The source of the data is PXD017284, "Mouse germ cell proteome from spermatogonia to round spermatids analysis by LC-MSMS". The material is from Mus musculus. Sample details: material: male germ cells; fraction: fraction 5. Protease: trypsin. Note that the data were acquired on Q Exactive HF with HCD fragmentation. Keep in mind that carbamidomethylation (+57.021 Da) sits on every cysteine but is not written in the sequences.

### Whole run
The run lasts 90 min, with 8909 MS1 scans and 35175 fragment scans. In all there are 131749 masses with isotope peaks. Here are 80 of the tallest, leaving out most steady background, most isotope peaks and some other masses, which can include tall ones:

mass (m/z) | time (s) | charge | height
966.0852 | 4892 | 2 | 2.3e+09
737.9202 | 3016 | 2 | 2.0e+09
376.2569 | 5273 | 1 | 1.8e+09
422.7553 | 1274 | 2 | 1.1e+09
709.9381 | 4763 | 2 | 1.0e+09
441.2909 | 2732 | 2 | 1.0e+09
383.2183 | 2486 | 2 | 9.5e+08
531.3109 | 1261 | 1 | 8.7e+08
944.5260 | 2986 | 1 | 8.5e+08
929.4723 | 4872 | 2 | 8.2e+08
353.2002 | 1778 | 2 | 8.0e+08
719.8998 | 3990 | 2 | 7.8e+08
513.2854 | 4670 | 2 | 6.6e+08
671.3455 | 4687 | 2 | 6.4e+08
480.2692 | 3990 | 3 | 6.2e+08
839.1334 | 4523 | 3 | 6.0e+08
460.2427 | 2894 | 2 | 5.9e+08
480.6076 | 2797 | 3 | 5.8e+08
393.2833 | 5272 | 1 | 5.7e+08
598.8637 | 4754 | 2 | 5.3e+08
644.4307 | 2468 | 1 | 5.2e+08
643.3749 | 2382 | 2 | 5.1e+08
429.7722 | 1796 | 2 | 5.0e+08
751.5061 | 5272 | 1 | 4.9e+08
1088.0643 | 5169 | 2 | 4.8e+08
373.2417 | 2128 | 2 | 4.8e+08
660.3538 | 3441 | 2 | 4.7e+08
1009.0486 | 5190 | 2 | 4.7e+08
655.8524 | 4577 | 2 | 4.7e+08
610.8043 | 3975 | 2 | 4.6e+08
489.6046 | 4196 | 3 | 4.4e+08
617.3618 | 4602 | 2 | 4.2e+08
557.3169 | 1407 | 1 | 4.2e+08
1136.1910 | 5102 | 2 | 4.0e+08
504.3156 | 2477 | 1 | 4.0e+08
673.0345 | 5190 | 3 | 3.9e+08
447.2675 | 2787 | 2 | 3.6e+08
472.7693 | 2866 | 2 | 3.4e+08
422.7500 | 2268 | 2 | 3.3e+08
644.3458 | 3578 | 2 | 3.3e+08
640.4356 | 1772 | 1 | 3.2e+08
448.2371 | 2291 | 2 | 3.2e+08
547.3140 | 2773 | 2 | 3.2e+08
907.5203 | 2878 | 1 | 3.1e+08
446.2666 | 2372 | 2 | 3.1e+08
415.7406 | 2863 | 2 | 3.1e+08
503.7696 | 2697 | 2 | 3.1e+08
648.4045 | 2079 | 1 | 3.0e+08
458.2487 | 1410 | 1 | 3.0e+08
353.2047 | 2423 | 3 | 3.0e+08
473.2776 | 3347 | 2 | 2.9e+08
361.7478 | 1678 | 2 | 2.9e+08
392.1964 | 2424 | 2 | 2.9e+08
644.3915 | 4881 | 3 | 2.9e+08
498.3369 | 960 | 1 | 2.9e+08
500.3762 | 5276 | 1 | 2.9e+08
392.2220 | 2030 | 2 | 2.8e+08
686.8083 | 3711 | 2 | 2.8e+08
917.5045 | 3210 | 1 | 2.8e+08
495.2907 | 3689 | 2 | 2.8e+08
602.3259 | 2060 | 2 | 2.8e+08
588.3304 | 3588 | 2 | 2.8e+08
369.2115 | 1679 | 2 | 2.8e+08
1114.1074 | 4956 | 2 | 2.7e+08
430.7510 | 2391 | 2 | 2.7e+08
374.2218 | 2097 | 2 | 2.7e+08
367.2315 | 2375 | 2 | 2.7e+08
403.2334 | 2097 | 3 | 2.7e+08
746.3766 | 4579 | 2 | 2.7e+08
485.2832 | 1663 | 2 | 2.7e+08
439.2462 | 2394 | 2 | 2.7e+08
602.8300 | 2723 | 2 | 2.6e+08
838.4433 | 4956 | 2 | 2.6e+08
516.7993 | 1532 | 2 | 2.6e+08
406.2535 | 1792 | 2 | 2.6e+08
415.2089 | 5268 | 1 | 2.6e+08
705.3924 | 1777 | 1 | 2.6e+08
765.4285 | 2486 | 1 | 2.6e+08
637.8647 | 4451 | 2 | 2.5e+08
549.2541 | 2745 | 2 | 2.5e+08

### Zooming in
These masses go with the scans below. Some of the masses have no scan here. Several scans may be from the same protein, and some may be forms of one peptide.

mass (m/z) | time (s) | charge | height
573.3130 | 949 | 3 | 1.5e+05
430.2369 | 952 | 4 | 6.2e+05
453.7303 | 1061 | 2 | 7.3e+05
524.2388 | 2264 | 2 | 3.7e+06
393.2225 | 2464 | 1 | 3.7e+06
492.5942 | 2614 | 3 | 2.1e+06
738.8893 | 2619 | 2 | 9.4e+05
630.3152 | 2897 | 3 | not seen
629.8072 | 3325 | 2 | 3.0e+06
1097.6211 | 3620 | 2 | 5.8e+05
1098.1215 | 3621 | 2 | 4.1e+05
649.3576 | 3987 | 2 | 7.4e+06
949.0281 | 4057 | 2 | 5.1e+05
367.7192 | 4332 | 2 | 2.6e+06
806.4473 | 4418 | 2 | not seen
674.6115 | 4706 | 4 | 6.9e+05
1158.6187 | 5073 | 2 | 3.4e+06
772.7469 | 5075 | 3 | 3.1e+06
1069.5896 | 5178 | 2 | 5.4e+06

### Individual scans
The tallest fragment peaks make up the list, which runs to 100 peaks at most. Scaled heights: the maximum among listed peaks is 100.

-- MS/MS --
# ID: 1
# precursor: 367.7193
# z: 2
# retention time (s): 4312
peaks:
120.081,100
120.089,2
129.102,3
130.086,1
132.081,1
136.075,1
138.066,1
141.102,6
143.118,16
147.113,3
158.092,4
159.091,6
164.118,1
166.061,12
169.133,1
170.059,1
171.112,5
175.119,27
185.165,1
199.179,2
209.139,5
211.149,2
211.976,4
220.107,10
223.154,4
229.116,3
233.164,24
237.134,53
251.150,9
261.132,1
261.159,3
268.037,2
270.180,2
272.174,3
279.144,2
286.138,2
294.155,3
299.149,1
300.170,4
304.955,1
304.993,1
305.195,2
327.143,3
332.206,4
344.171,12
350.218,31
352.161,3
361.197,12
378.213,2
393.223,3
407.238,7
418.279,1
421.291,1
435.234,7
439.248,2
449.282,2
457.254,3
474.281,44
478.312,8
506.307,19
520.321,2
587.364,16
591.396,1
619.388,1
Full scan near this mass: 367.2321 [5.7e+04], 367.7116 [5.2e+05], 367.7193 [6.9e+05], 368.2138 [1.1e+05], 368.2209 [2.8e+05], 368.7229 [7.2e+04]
Peak assignments: no assignments
Top candidate: none found

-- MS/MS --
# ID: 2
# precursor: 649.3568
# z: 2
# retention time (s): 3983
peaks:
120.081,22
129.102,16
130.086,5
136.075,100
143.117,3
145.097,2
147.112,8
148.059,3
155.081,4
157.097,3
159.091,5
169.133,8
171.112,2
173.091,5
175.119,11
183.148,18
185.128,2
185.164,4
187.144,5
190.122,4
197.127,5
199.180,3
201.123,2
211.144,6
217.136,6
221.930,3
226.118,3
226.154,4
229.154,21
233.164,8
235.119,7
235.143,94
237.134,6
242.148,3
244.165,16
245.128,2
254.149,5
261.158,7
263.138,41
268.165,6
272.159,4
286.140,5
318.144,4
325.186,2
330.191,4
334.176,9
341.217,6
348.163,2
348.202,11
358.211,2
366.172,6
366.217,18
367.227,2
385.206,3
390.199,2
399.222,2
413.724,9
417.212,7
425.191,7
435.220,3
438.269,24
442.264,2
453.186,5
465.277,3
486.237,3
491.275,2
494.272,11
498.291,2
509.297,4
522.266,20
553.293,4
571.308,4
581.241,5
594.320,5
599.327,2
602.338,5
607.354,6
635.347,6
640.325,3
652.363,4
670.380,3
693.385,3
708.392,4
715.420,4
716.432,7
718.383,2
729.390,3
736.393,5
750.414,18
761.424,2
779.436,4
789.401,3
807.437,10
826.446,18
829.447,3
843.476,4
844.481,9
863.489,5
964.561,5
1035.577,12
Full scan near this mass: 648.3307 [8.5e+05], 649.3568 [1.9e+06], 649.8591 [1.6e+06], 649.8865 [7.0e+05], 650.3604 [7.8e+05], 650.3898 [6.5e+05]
Peak assignments: no assignments
Top candidate: none found

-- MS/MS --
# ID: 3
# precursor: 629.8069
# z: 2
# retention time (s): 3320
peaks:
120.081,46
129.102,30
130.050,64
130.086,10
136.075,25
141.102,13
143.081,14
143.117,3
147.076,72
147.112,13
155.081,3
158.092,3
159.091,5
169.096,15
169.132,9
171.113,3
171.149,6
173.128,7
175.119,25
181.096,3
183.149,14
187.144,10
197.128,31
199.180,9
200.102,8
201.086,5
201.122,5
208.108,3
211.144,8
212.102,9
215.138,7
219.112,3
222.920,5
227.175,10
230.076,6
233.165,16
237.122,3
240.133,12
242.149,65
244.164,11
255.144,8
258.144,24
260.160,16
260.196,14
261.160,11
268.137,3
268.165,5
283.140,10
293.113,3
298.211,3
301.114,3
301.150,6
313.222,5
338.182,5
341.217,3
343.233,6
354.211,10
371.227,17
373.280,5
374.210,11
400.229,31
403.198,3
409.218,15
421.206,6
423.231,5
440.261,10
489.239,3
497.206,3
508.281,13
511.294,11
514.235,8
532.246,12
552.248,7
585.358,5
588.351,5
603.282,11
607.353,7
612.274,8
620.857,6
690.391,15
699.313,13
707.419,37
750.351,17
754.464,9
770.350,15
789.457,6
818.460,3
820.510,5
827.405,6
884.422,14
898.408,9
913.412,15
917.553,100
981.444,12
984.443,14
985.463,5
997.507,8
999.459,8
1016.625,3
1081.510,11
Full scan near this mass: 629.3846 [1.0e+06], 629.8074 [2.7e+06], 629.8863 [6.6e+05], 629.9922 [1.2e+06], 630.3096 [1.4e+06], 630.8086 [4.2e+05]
Peak assignments: 120.081 = imm(F); 130.050 = y(1)-NH3; 136.075 = imm(Y); 147.076 = y(1); 242.149 = y(2)-H2O; 260.160 = y(2); 283.140 = internal AQT-H2O; 301.150 = internal AQT; 403.198 = b(3)-H2O; 421.206 = b(3); 552.248 = b(4); 699.313 = b(5); 770.350 = b(6); 898.408 = b(7); 981.444 = b(8)-H2O; 999.459 = b(8)
Top candidate: KYEMFAQTLQ
Conf.: very strong, 98%
From: Transitional endoplasmic reticulum ATPase (Vcp, Q01853)

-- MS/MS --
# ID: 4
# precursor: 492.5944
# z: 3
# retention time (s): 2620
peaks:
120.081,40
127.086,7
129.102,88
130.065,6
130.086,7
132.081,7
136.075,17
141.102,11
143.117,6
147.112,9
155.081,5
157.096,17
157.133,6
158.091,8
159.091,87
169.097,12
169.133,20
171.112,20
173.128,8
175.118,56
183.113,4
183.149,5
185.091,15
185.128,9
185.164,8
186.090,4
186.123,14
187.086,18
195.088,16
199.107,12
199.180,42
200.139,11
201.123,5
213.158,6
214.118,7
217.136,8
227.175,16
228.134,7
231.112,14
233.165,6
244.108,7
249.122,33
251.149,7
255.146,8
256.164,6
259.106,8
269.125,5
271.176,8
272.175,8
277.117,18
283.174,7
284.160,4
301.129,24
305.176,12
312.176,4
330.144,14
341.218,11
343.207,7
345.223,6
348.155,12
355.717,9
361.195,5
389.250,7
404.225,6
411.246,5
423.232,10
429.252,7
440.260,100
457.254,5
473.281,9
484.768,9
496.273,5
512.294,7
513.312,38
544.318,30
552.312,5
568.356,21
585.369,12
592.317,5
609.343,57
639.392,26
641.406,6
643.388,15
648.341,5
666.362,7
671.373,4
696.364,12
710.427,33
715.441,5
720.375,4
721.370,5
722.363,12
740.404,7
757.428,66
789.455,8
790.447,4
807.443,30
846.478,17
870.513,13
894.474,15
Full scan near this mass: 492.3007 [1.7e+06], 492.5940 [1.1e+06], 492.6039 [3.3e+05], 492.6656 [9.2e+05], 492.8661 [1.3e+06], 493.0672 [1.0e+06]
Peak assignments: 158.091 = y(1)-NH3; 159.091 = imm(W); 175.118 = y(1); 301.129 = b(3); 305.176 = y(5)++; 312.176 = y(2); 404.225 = y(7)++; 411.246 = y(3); 496.273 = y(9)++; 512.294 = y(4); 592.317 = y(5)-NH3; 609.343 = y(5); 807.443 = y(7); 894.474 = y(8)
Top candidate: GGWLAPSPTPTVHR
Conf.: very strong, 99%
From: Ligand dependent nuclear receptor corepressor (Lcor, A0A571BF12)

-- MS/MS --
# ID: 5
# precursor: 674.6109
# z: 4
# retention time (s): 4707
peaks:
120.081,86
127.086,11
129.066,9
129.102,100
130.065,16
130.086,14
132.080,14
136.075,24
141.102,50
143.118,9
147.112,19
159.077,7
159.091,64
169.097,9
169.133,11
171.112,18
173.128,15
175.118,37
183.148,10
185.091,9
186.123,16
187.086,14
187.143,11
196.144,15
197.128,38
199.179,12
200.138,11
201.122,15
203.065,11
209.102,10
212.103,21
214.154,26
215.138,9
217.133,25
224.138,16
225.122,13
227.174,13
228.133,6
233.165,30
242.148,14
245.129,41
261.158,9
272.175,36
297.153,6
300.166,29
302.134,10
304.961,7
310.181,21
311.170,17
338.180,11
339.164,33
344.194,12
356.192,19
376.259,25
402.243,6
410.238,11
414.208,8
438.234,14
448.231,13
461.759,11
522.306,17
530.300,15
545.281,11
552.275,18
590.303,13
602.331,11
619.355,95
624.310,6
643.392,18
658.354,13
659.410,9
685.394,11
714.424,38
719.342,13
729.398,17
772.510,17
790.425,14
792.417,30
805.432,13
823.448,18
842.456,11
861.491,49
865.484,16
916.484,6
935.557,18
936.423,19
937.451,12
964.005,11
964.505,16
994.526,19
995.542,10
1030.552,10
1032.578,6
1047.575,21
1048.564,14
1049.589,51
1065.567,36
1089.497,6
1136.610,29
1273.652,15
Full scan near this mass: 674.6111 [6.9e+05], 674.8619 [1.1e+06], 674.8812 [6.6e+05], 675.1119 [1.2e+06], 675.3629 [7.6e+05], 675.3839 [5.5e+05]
Peak assignments: 120.081 = imm(F); 175.118 = y(1); 214.154 = a(2); 224.138 = b(2)-H2O; 225.122 = b(2)-NH3; 242.148 = b(2); 310.181 = y(5)++; 311.170 = internal VPN; 338.180 = b(3)-H2O; 339.164 = b(3)-NH3; 344.194 = internal PFV; 356.192 = b(3); 410.238 = internal VPNV; 438.234 = b(4)-NH3; 448.231 = internal PNVH; 522.306 = y(4); 552.275 = b(5)-H2O; 590.303 = internal PNVHAA; 602.331 = y(5)-NH3; 619.355 = y(5); 624.310 = b(6)-NH3; 792.417 = y(14)++; 842.456 = b(16)-H2O++; 865.484 = y(7); 964.005 = y(17)++; 964.505 = y(17)++ iso1; 994.526 = y(8); 995.542 = b(9)-H2O; 1030.552 = b(19)-NH3++; 1047.575 = y(9)-H2O; 1048.564 = y(9)-NH3; 1065.567 = y(9); 1136.610 = y(10); 1273.652 = y(11)
Top candidate: QLNVN(+0.98)AKPFVPNVHAAEFVPSFLR
Conf.: moderate, 70%
Close rivals: QLNVNAKPFVPN(+0.98)VHAAEFVPSFLR - very weak, 10%
From: Eukaryotic peptide chain release factor GTP-binding subunit ERF3A (Gspt1, Q8R050), if the peptide is right

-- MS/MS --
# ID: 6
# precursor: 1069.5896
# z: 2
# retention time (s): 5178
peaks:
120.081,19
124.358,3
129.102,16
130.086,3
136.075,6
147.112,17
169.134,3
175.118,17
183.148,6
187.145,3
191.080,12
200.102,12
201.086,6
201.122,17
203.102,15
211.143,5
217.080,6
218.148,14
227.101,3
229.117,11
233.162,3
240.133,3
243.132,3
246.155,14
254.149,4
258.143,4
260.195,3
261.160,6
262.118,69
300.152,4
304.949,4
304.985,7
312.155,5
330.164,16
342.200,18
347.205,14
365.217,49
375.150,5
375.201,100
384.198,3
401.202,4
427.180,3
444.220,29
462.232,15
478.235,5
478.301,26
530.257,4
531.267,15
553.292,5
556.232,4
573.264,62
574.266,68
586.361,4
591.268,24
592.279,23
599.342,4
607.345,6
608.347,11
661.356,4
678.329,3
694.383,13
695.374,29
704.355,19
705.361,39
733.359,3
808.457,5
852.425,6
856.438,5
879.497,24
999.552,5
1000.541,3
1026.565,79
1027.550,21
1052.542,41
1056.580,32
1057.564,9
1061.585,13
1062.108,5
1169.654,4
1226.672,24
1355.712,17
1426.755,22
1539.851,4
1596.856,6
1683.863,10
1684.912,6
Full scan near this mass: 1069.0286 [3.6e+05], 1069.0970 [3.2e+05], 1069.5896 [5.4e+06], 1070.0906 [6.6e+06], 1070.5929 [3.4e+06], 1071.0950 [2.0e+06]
Peak assignments: 175.118 = y(1); 201.122 = a(2); 229.117 = b(2); 246.155 = y(2); 342.200 = b(3); 586.361 = y(5); 599.342 = b(6); 705.361 = y(14)-NH3++; 999.552 = y(9); 1056.580 = y(10); 1169.654 = y(11); 1226.672 = y(12); 1355.712 = y(13); 1426.755 = y(14); 1539.851 = y(15); 1596.856 = y(16)
Top candidate: LDLLSGLAEGLGGNIEQLVAR
Conf.: very strong, 99%
From: Transportin-1 (Tnpo1, Q8BFY9)

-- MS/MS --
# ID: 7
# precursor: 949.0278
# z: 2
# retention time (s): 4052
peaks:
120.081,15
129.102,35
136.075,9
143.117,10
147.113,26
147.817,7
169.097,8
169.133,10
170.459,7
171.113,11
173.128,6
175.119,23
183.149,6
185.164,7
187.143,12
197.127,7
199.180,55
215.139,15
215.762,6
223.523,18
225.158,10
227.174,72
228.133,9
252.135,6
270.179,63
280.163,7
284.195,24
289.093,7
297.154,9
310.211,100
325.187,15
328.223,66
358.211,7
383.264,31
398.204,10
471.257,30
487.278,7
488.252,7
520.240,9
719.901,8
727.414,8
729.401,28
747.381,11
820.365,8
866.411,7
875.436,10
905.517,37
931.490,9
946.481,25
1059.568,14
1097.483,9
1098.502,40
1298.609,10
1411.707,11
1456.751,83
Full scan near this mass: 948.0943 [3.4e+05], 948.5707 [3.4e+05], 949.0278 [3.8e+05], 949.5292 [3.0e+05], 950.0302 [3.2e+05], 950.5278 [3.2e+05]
Peak assignments: 129.102 = y(1)-H2O; 147.113 = y(1); 169.097 = internal PA; 187.143 = internal IT-CO; 197.127 = internal IT-H2O; 199.180 = a(2); 215.139 = internal IT; 227.174 = b(2); 310.211 = b(3)-H2O; 328.223 = b(3); 398.204 = internal PATQ; 747.381 = y(6); 875.436 = y(7); 946.481 = y(8); 1059.568 = y(9); 1456.751 = y(13)
Top candidate: IITIPATQLAQCQLQAK
Conf.: very strong, 99%
From: ETS-related transcription factor Elf-2 (Elf2, Q9JHC9)

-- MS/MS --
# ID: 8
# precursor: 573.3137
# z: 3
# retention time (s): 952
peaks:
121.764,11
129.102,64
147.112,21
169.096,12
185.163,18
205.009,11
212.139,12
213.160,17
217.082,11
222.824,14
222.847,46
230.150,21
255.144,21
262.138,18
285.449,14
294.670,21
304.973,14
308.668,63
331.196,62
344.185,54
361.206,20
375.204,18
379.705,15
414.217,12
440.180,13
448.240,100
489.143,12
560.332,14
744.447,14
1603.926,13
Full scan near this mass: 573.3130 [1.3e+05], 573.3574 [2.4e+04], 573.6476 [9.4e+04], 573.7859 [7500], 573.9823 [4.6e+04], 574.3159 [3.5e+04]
Peak assignments: 129.102 = y(1)-H2O; 147.112 = y(1); 169.096 = internal PA; 217.082 = internal SE; 230.150 = y(4)++; 308.668 = b(6)++; 331.196 = y(3); 344.185 = b(7)++; 379.705 = b(8)++; 414.217 = b(9)-H2O++; 448.240 = b(4); 560.332 = y(5)
Top candidate: RPGHPAAASEALTKPSK
Conf.: very strong, 99%
From: Ligand dependent nuclear receptor corepressor (Lcor, A0A571BF12)

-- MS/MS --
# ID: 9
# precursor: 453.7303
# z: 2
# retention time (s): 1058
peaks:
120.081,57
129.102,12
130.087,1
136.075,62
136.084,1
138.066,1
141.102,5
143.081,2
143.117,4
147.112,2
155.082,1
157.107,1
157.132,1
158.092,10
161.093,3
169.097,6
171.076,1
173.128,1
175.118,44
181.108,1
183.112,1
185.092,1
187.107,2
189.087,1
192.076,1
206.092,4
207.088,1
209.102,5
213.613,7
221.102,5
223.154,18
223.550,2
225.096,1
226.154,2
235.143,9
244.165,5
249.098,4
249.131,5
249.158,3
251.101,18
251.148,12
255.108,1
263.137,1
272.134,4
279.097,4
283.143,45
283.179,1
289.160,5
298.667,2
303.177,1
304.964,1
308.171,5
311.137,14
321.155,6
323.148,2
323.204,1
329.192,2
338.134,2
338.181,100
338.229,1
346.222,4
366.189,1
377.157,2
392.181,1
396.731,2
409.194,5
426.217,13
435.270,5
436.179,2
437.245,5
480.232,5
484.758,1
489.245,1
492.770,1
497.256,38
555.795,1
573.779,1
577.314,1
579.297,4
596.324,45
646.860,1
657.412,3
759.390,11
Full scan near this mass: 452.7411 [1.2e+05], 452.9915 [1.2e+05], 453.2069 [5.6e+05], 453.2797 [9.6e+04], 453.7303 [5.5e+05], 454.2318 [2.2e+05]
Peak assignments: 120.081 = imm(F); 136.075 = imm(Y); 157.107 = y(1)-H2O; 158.092 = y(1)-NH3; 175.118 = y(1); 181.108 = internal AH-CO; 209.102 = internal AH; 235.143 = internal YV-CO; 249.131 = y(4)++; 263.137 = internal YV; 272.134 = y(2)-NH3; 283.143 = a(2); 289.160 = y(2); 298.667 = y(5)++; 308.171 = internal VAH; 311.137 = b(2); 409.194 = y(3)-NH3; 426.217 = y(3); 480.232 = y(4)-NH3; 497.256 = y(4); 579.297 = y(5)-NH3; 596.324 = y(5); 759.390 = y(6)
Top candidate: FYVAHNR
Conf.: very strong, 99%
From: Threonylcarbamoyladenosine tRNA methylthiotransferase (Cdkal1, Q91WE6)

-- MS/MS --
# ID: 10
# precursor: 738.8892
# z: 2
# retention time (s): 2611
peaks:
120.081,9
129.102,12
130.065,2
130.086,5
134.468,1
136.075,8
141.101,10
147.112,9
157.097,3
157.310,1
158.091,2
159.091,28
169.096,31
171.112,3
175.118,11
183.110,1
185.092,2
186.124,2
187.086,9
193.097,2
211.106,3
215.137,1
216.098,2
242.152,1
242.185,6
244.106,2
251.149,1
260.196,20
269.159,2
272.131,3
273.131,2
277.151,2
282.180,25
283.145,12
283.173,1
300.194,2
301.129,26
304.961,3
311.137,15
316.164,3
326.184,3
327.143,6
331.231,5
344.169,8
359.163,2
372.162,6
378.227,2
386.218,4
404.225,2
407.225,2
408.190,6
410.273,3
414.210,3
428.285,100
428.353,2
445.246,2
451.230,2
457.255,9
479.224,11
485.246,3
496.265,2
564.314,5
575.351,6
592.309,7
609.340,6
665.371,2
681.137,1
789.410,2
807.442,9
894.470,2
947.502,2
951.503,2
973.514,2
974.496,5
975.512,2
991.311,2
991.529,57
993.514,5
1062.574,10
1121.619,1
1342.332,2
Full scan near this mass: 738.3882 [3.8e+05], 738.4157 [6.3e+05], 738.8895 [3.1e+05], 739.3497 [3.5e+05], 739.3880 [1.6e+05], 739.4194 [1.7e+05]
Peak assignments: 158.091 = y(1)-NH3; 159.091 = imm(W); 175.118 = y(1); 273.131 = a(3); 282.180 = internal LAP; 301.129 = b(3); 386.218 = a(4); 404.225 = y(7)++; 414.210 = b(4); 457.255 = a(5); 485.246 = b(5); 496.265 = y(9)++; 592.309 = y(5)-NH3; 609.340 = y(5); 807.442 = y(7); 894.470 = y(8); 973.514 = y(9)-H2O; 974.496 = y(9)-NH3; 991.529 = y(9); 1062.574 = y(10)
Top candidate: GGWLAPSPTPTVHR isolated at M+1
Conf.: very strong, 99%
From: Ligand dependent nuclear receptor corepressor (Lcor, A0A571BF12)

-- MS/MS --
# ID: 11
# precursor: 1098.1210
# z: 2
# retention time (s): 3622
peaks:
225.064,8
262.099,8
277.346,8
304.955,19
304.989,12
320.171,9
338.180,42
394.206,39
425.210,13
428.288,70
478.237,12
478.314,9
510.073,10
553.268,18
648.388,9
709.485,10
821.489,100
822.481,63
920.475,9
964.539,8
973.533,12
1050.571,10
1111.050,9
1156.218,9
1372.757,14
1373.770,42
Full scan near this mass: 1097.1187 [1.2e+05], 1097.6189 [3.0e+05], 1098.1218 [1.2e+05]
Peak assignments: 320.171 = b(3)-H2O; 338.180 = b(3); 394.206 = internal PPAQ; 425.210 = b(4); 428.288 = y(4); 478.237 = b(5)-H2O; 553.268 = b(6); 821.489 = y(8); 973.533 = b(10); 1050.571 = y(11); 1372.757 = b(15); 1373.770 = b(15) iso1
Top candidate: SLHSAGPPLLAVSAAPPAQPLAK isolated at M+2
Conf.: strong, 90%
From: Bromodomain-containing protein 2 (Brd2, Q7JJ13)

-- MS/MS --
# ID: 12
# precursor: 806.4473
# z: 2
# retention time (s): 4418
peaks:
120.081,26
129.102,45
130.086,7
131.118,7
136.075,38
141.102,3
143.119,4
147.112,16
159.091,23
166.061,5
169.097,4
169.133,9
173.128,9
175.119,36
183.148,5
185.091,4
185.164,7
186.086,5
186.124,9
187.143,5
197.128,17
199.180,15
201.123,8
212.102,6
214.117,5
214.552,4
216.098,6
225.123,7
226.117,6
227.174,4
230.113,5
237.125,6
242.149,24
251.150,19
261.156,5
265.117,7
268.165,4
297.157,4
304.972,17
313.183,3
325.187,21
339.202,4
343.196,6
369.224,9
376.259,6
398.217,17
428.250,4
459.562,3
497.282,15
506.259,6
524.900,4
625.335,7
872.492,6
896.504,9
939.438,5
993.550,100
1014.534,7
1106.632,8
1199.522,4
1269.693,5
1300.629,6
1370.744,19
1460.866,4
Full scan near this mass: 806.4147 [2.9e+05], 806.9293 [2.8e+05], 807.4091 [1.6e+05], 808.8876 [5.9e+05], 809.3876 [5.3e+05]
Peak assignments: 136.075 = imm(Y); 175.119 = y(1); 185.091 = internal PS; 212.102 = internal QT-H2O; 225.123 = b(2)-NH3; 230.113 = internal QT; 237.125 = internal TY-CO; 242.149 = b(2); 265.117 = internal TY; 325.187 = b(3)-H2O; 343.196 = b(3); 369.224 = y(3); 497.282 = y(9)++; 506.259 = b(4); 625.335 = internal PPSVML; 896.504 = y(8); 993.550 = y(9); 1106.632 = y(10); 1269.693 = y(11); 1370.744 = y(12)
Top candidate: LQTYLPPSVMLPPR
Conf.: very strong, 99%
From: WD repeat-containing protein 26 (Wdr26, Q8C6G8)

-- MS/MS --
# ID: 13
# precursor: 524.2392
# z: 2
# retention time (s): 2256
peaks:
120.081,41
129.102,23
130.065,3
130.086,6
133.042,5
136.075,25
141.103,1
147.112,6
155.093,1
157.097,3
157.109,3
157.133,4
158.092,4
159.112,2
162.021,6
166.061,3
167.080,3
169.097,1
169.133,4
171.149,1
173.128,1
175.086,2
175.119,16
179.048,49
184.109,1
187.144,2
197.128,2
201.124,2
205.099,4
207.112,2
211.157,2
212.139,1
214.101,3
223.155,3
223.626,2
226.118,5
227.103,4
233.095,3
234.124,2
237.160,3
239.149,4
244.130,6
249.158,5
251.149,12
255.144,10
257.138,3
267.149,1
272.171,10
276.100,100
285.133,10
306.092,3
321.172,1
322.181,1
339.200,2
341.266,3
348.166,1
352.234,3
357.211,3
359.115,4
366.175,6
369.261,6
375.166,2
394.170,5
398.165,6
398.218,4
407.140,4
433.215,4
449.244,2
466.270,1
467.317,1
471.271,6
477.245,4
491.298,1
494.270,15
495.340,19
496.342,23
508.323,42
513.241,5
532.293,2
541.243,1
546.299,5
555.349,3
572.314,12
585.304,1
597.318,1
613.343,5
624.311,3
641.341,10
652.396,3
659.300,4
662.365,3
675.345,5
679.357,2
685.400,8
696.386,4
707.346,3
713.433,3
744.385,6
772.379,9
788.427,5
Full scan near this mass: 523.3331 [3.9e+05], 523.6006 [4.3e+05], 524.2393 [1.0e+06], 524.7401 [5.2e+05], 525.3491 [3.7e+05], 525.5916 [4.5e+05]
Peak assignments: 120.081 = imm(F); 133.042 = imm(C(cam)); 179.048 = y(1); 226.118 = b(2)-H2O; 227.103 = b(2)-NH3; 244.130 = b(2); 276.100 = y(2); 321.172 = b(5)++; 339.200 = b(3)-H2O; 357.211 = b(3); 366.175 = internal DIH; 398.218 = internal IHF; 407.140 = y(3); 477.245 = b(4)-NH3; 494.270 = b(4); 513.241 = internal DIHF; 613.343 = a(5); 624.311 = b(5)-NH3; 641.341 = b(5); 744.385 = a(6); 772.379 = b(6)
Top candidate: KDIHFMPC
Conf.: very strong, 99%
From: Eukaryotic peptide chain release factor GTP-binding subunit ERF3A (Gspt1, Q8R050) (or a close relative)

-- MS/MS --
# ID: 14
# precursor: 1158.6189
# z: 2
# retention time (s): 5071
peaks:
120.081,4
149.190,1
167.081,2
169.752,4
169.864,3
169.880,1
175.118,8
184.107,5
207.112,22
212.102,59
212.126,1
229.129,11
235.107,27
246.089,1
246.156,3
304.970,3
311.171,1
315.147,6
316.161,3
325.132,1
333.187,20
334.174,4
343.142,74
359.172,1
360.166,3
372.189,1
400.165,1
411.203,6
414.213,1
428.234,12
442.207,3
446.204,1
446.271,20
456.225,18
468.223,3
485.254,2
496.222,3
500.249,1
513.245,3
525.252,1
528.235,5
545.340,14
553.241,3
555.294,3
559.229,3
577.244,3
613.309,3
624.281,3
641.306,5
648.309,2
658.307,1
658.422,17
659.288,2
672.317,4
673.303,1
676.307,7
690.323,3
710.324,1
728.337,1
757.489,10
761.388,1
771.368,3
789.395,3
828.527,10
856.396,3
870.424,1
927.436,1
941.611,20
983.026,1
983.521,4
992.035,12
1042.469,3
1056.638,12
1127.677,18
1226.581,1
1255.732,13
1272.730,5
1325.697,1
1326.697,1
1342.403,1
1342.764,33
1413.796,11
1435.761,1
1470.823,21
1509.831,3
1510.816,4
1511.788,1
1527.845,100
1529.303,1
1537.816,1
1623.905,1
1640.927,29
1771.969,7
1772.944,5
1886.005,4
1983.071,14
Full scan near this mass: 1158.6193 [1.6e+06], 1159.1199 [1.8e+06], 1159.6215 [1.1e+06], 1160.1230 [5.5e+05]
Peak assignments: 120.081 = imm(F); 175.118 = y(1); 184.107 = internal PN-CO; 207.112 = a(2); 212.102 = internal PN; 229.129 = y(2)-NH3; 235.107 = b(2); 246.089 = internal NM; 246.156 = y(2); 311.171 = internal VPN; 316.161 = b(3)-H2O; 333.187 = y(3); 334.174 = b(3); 343.142 = internal PNM; 359.172 = internal NMI; 442.207 = internal VPNM; 446.271 = y(4); 456.225 = internal PNMI; 513.245 = internal PNMIG; 545.340 = y(5); 658.422 = y(6); 659.288 = b(6)-NH3; 676.307 = b(6); 757.489 = y(7); 789.395 = b(7); 828.527 = y(8); 941.611 = y(9); 983.026 = y(20)-H2O++; 983.521 = y(20)-NH3++; 992.035 = y(20)++; 1056.638 = y(10); 1127.677 = y(11); 1255.732 = y(12); 1342.764 = y(13); 1413.796 = y(14); 1470.823 = y(15); 1509.831 = y(16)-H2O; 1510.816 = y(16)-NH3; 1527.845 = y(16); 1623.905 = y(17)-NH3; 1640.927 = y(17); 1771.969 = y(18); 1886.005 = y(19); 1983.071 = y(20)
Top candidate: SFVPNMIGGASQADLAVLVISAR
Conf.: very strong, 99%
From: Eukaryotic peptide chain release factor GTP-binding subunit ERF3A (Gspt1, Q8R050) (or a close relative)

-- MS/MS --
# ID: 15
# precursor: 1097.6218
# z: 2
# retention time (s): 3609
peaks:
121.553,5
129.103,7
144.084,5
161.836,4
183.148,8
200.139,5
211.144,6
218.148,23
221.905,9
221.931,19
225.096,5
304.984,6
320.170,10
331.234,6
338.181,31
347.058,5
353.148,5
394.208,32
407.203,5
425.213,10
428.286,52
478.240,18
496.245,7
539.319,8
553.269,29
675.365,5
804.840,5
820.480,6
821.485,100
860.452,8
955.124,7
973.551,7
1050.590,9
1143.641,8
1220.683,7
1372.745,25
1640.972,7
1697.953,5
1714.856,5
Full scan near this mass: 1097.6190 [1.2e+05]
Peak assignments: 129.103 = y(1)-H2O; 183.148 = internal PL-CO; 200.139 = y(2)-H2O; 211.144 = internal PL; 218.148 = y(2); 225.096 = internal HS; 320.170 = b(3)-H2O; 331.234 = y(3); 338.181 = b(3); 394.208 = internal PPAQ; 407.203 = b(4)-H2O; 425.213 = b(4); 428.286 = y(4); 478.240 = b(5)-H2O; 496.245 = b(5); 539.319 = y(5)-NH3; 553.269 = b(6); 821.485 = y(8); 860.452 = b(9); 973.551 = b(10); 1050.590 = y(11); 1143.641 = b(12); 1220.683 = y(13); 1372.745 = b(15); 1640.972 = y(17)
Top candidate: SLHSAGPPLLAVSAAPPAQPLAK isolated at M+1
Conf.: very strong, 99%
From: Bromodomain-containing protein 2 (Brd2, Q7JJ13)

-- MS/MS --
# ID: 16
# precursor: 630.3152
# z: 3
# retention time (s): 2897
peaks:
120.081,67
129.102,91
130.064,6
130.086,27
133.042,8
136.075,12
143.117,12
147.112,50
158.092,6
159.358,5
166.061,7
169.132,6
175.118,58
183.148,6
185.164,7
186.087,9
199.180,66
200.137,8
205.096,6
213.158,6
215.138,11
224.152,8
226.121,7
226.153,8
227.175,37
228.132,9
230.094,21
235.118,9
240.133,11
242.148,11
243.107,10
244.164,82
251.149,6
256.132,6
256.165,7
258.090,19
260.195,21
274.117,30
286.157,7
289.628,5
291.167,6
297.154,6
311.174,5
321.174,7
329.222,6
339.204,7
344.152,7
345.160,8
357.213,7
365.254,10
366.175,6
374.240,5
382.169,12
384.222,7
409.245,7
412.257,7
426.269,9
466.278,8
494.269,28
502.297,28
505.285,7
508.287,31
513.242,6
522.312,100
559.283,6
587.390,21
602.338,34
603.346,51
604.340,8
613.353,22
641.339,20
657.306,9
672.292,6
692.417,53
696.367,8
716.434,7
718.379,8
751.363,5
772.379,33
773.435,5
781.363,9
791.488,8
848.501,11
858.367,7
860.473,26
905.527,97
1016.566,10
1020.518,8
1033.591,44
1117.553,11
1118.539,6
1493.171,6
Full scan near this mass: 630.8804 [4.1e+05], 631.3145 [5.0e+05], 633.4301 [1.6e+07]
Peak assignments: 120.081 = imm(F); 129.102 = y(1)-H2O; 130.086 = y(1)-NH3; 133.042 = imm(C(cam)); 147.112 = y(1); 226.121 = b(2)-H2O; 243.107 = internal GAN; 260.195 = y(2); 321.174 = b(5)++; 329.222 = a(3); 339.204 = b(3)-H2O; 357.213 = b(3); 366.175 = internal DIH; 374.240 = y(3); 466.278 = a(4); 494.269 = b(4); 502.297 = y(5); 513.242 = internal DIHF; 559.283 = y(11)++; 603.346 = y(6); 641.339 = b(5); 716.434 = y(7); 772.379 = b(6); 860.473 = y(9); 1020.518 = y(10); 1117.553 = y(11)
Top candidate: KDIHFMPCSGLTGANIK
Conf.: weak, 50%
Close rivals: KDIHFMPCSGLTGANLK - weak, 50%
From: Eukaryotic peptide chain release factor GTP-binding subunit ERF3A (Gspt1, Q8R050) (or a close relative)
Looks chimeric with: ILQGGVGIPHIR (2+, m/z 630.38): 175.118 = y(1); 227.175 = b(2); 412.257 = b(4); 522.312 = y(4); 692.417 = y(6); 791.488 = y(7); 905.527 = y(9); 1033.591 = y(10)

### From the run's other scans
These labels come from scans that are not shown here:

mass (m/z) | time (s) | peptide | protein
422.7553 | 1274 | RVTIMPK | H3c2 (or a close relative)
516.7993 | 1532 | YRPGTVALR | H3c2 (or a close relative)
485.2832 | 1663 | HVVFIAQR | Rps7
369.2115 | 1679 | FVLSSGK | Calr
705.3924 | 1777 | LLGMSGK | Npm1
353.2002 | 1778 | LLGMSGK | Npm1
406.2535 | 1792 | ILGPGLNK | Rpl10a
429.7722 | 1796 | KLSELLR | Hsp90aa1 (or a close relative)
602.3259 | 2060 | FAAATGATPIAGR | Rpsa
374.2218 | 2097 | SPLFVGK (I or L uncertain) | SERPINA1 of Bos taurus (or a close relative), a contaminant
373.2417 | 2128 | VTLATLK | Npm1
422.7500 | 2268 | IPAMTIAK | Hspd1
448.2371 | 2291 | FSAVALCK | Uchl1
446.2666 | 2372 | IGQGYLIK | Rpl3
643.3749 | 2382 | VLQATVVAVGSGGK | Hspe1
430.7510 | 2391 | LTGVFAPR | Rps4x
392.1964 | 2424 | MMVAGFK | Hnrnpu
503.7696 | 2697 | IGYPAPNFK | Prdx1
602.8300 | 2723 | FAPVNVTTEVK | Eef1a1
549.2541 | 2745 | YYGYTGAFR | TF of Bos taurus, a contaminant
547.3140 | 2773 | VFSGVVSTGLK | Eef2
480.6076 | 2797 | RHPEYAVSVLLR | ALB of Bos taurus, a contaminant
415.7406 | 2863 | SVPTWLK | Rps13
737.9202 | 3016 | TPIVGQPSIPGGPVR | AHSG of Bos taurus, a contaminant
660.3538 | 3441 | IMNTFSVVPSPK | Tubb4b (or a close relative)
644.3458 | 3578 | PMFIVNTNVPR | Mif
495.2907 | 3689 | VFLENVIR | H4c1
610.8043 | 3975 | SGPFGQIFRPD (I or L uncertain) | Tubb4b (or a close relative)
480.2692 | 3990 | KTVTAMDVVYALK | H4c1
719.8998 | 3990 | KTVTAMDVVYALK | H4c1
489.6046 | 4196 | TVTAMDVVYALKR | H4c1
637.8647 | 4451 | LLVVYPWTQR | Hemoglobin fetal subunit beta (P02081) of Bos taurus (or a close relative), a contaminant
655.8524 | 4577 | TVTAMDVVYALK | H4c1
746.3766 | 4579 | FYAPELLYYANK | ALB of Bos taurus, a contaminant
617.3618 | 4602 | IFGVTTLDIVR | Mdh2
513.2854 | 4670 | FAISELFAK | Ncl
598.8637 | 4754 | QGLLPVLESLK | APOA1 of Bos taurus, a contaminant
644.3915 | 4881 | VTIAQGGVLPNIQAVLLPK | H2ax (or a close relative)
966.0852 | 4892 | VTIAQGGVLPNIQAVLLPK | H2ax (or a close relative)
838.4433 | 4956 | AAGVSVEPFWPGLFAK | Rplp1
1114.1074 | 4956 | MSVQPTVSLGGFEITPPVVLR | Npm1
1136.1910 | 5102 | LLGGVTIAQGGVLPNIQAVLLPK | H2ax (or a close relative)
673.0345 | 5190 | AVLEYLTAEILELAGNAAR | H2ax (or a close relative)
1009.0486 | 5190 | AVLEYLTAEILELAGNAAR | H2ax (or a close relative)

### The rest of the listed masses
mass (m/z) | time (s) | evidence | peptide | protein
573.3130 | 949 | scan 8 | RPGHPAAASEALTKPSK | Lcor
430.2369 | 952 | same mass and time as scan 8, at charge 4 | RPGHPAAASEALTKPSK | Lcor
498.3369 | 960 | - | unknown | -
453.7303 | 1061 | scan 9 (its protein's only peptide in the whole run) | FYVAHNR | Cdkal1 (rests on one peptide)
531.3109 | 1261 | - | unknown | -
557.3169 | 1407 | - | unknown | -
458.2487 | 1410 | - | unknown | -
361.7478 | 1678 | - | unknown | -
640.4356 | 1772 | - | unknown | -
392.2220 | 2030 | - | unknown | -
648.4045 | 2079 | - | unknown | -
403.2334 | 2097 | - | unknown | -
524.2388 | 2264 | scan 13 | KDIHFMPC | Gspt1 (or a close relative)
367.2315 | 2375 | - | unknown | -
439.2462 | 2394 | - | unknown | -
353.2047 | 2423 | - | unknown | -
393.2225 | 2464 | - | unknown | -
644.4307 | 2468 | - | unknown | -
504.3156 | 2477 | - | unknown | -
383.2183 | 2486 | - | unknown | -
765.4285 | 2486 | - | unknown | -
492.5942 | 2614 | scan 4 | GGWLAPSPTPTVHR | Lcor
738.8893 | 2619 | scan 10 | GGWLAPSPTPTVHR isolated at M+1 | Lcor
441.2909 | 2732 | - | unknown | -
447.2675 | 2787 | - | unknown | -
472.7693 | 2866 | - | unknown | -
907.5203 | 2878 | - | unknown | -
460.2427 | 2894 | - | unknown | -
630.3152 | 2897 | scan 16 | KDIHFMPCSGLTGANIK (I or L uncertain) | Gspt1 (or a close relative)
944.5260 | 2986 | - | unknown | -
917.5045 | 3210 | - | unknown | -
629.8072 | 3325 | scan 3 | KYEMFAQTLQ | Vcp
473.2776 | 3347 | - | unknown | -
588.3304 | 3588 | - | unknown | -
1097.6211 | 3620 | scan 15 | SLHSAGPPLLAVSAAPPAQPLAK isolated at M+1 | Brd2
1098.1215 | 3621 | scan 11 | SLHSAGPPLLAVSAAPPAQPLAK isolated at M+2 | Brd2
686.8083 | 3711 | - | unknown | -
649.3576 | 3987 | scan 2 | unknown | -
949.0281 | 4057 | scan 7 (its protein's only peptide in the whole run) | IITIPATQLAQCQLQAK | Elf2 (rests on one peptide)
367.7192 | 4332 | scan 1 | unknown | -
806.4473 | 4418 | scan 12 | LQTYLPPSVMLPPR | Wdr26
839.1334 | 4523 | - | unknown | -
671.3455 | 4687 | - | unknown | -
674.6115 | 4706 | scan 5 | QLNVN(+0.98)AKPFVPNVHAAEFVPSFLR (uncertain) | Gspt1, if the peptide is right
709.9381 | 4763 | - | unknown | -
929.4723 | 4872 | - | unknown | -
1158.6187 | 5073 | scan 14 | SFVPNMIGGASQADLAVLVISAR | Gspt1 (or a close relative)
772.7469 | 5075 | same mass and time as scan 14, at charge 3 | SFVPNMIGGASQADLAVLVISAR | Gspt1 (or a close relative)
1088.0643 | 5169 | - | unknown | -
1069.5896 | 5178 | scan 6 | LDLLSGLAEGLGGNIEQLVAR | Tnpo1
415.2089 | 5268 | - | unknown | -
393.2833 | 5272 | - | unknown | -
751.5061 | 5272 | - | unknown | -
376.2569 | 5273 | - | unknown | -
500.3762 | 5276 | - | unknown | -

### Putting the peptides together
- Scans 4, 8 and 10: 2 peptides of Ligand dependent nuclear receptor corepressor (Lcor, A0A571BF12). These scans cover residues 419-432 and 1617-1633 of its 1696 residues.
- Scans 13, 14 and 16: 3 peptides of Eukaryotic peptide chain release factor GTP-binding subunit ERF3A (Gspt1, Q8R050). These scans cover residues 301-323 and 391-407 of its 636 residues. Each could also come from a close relative. Scan 5 may belong here too.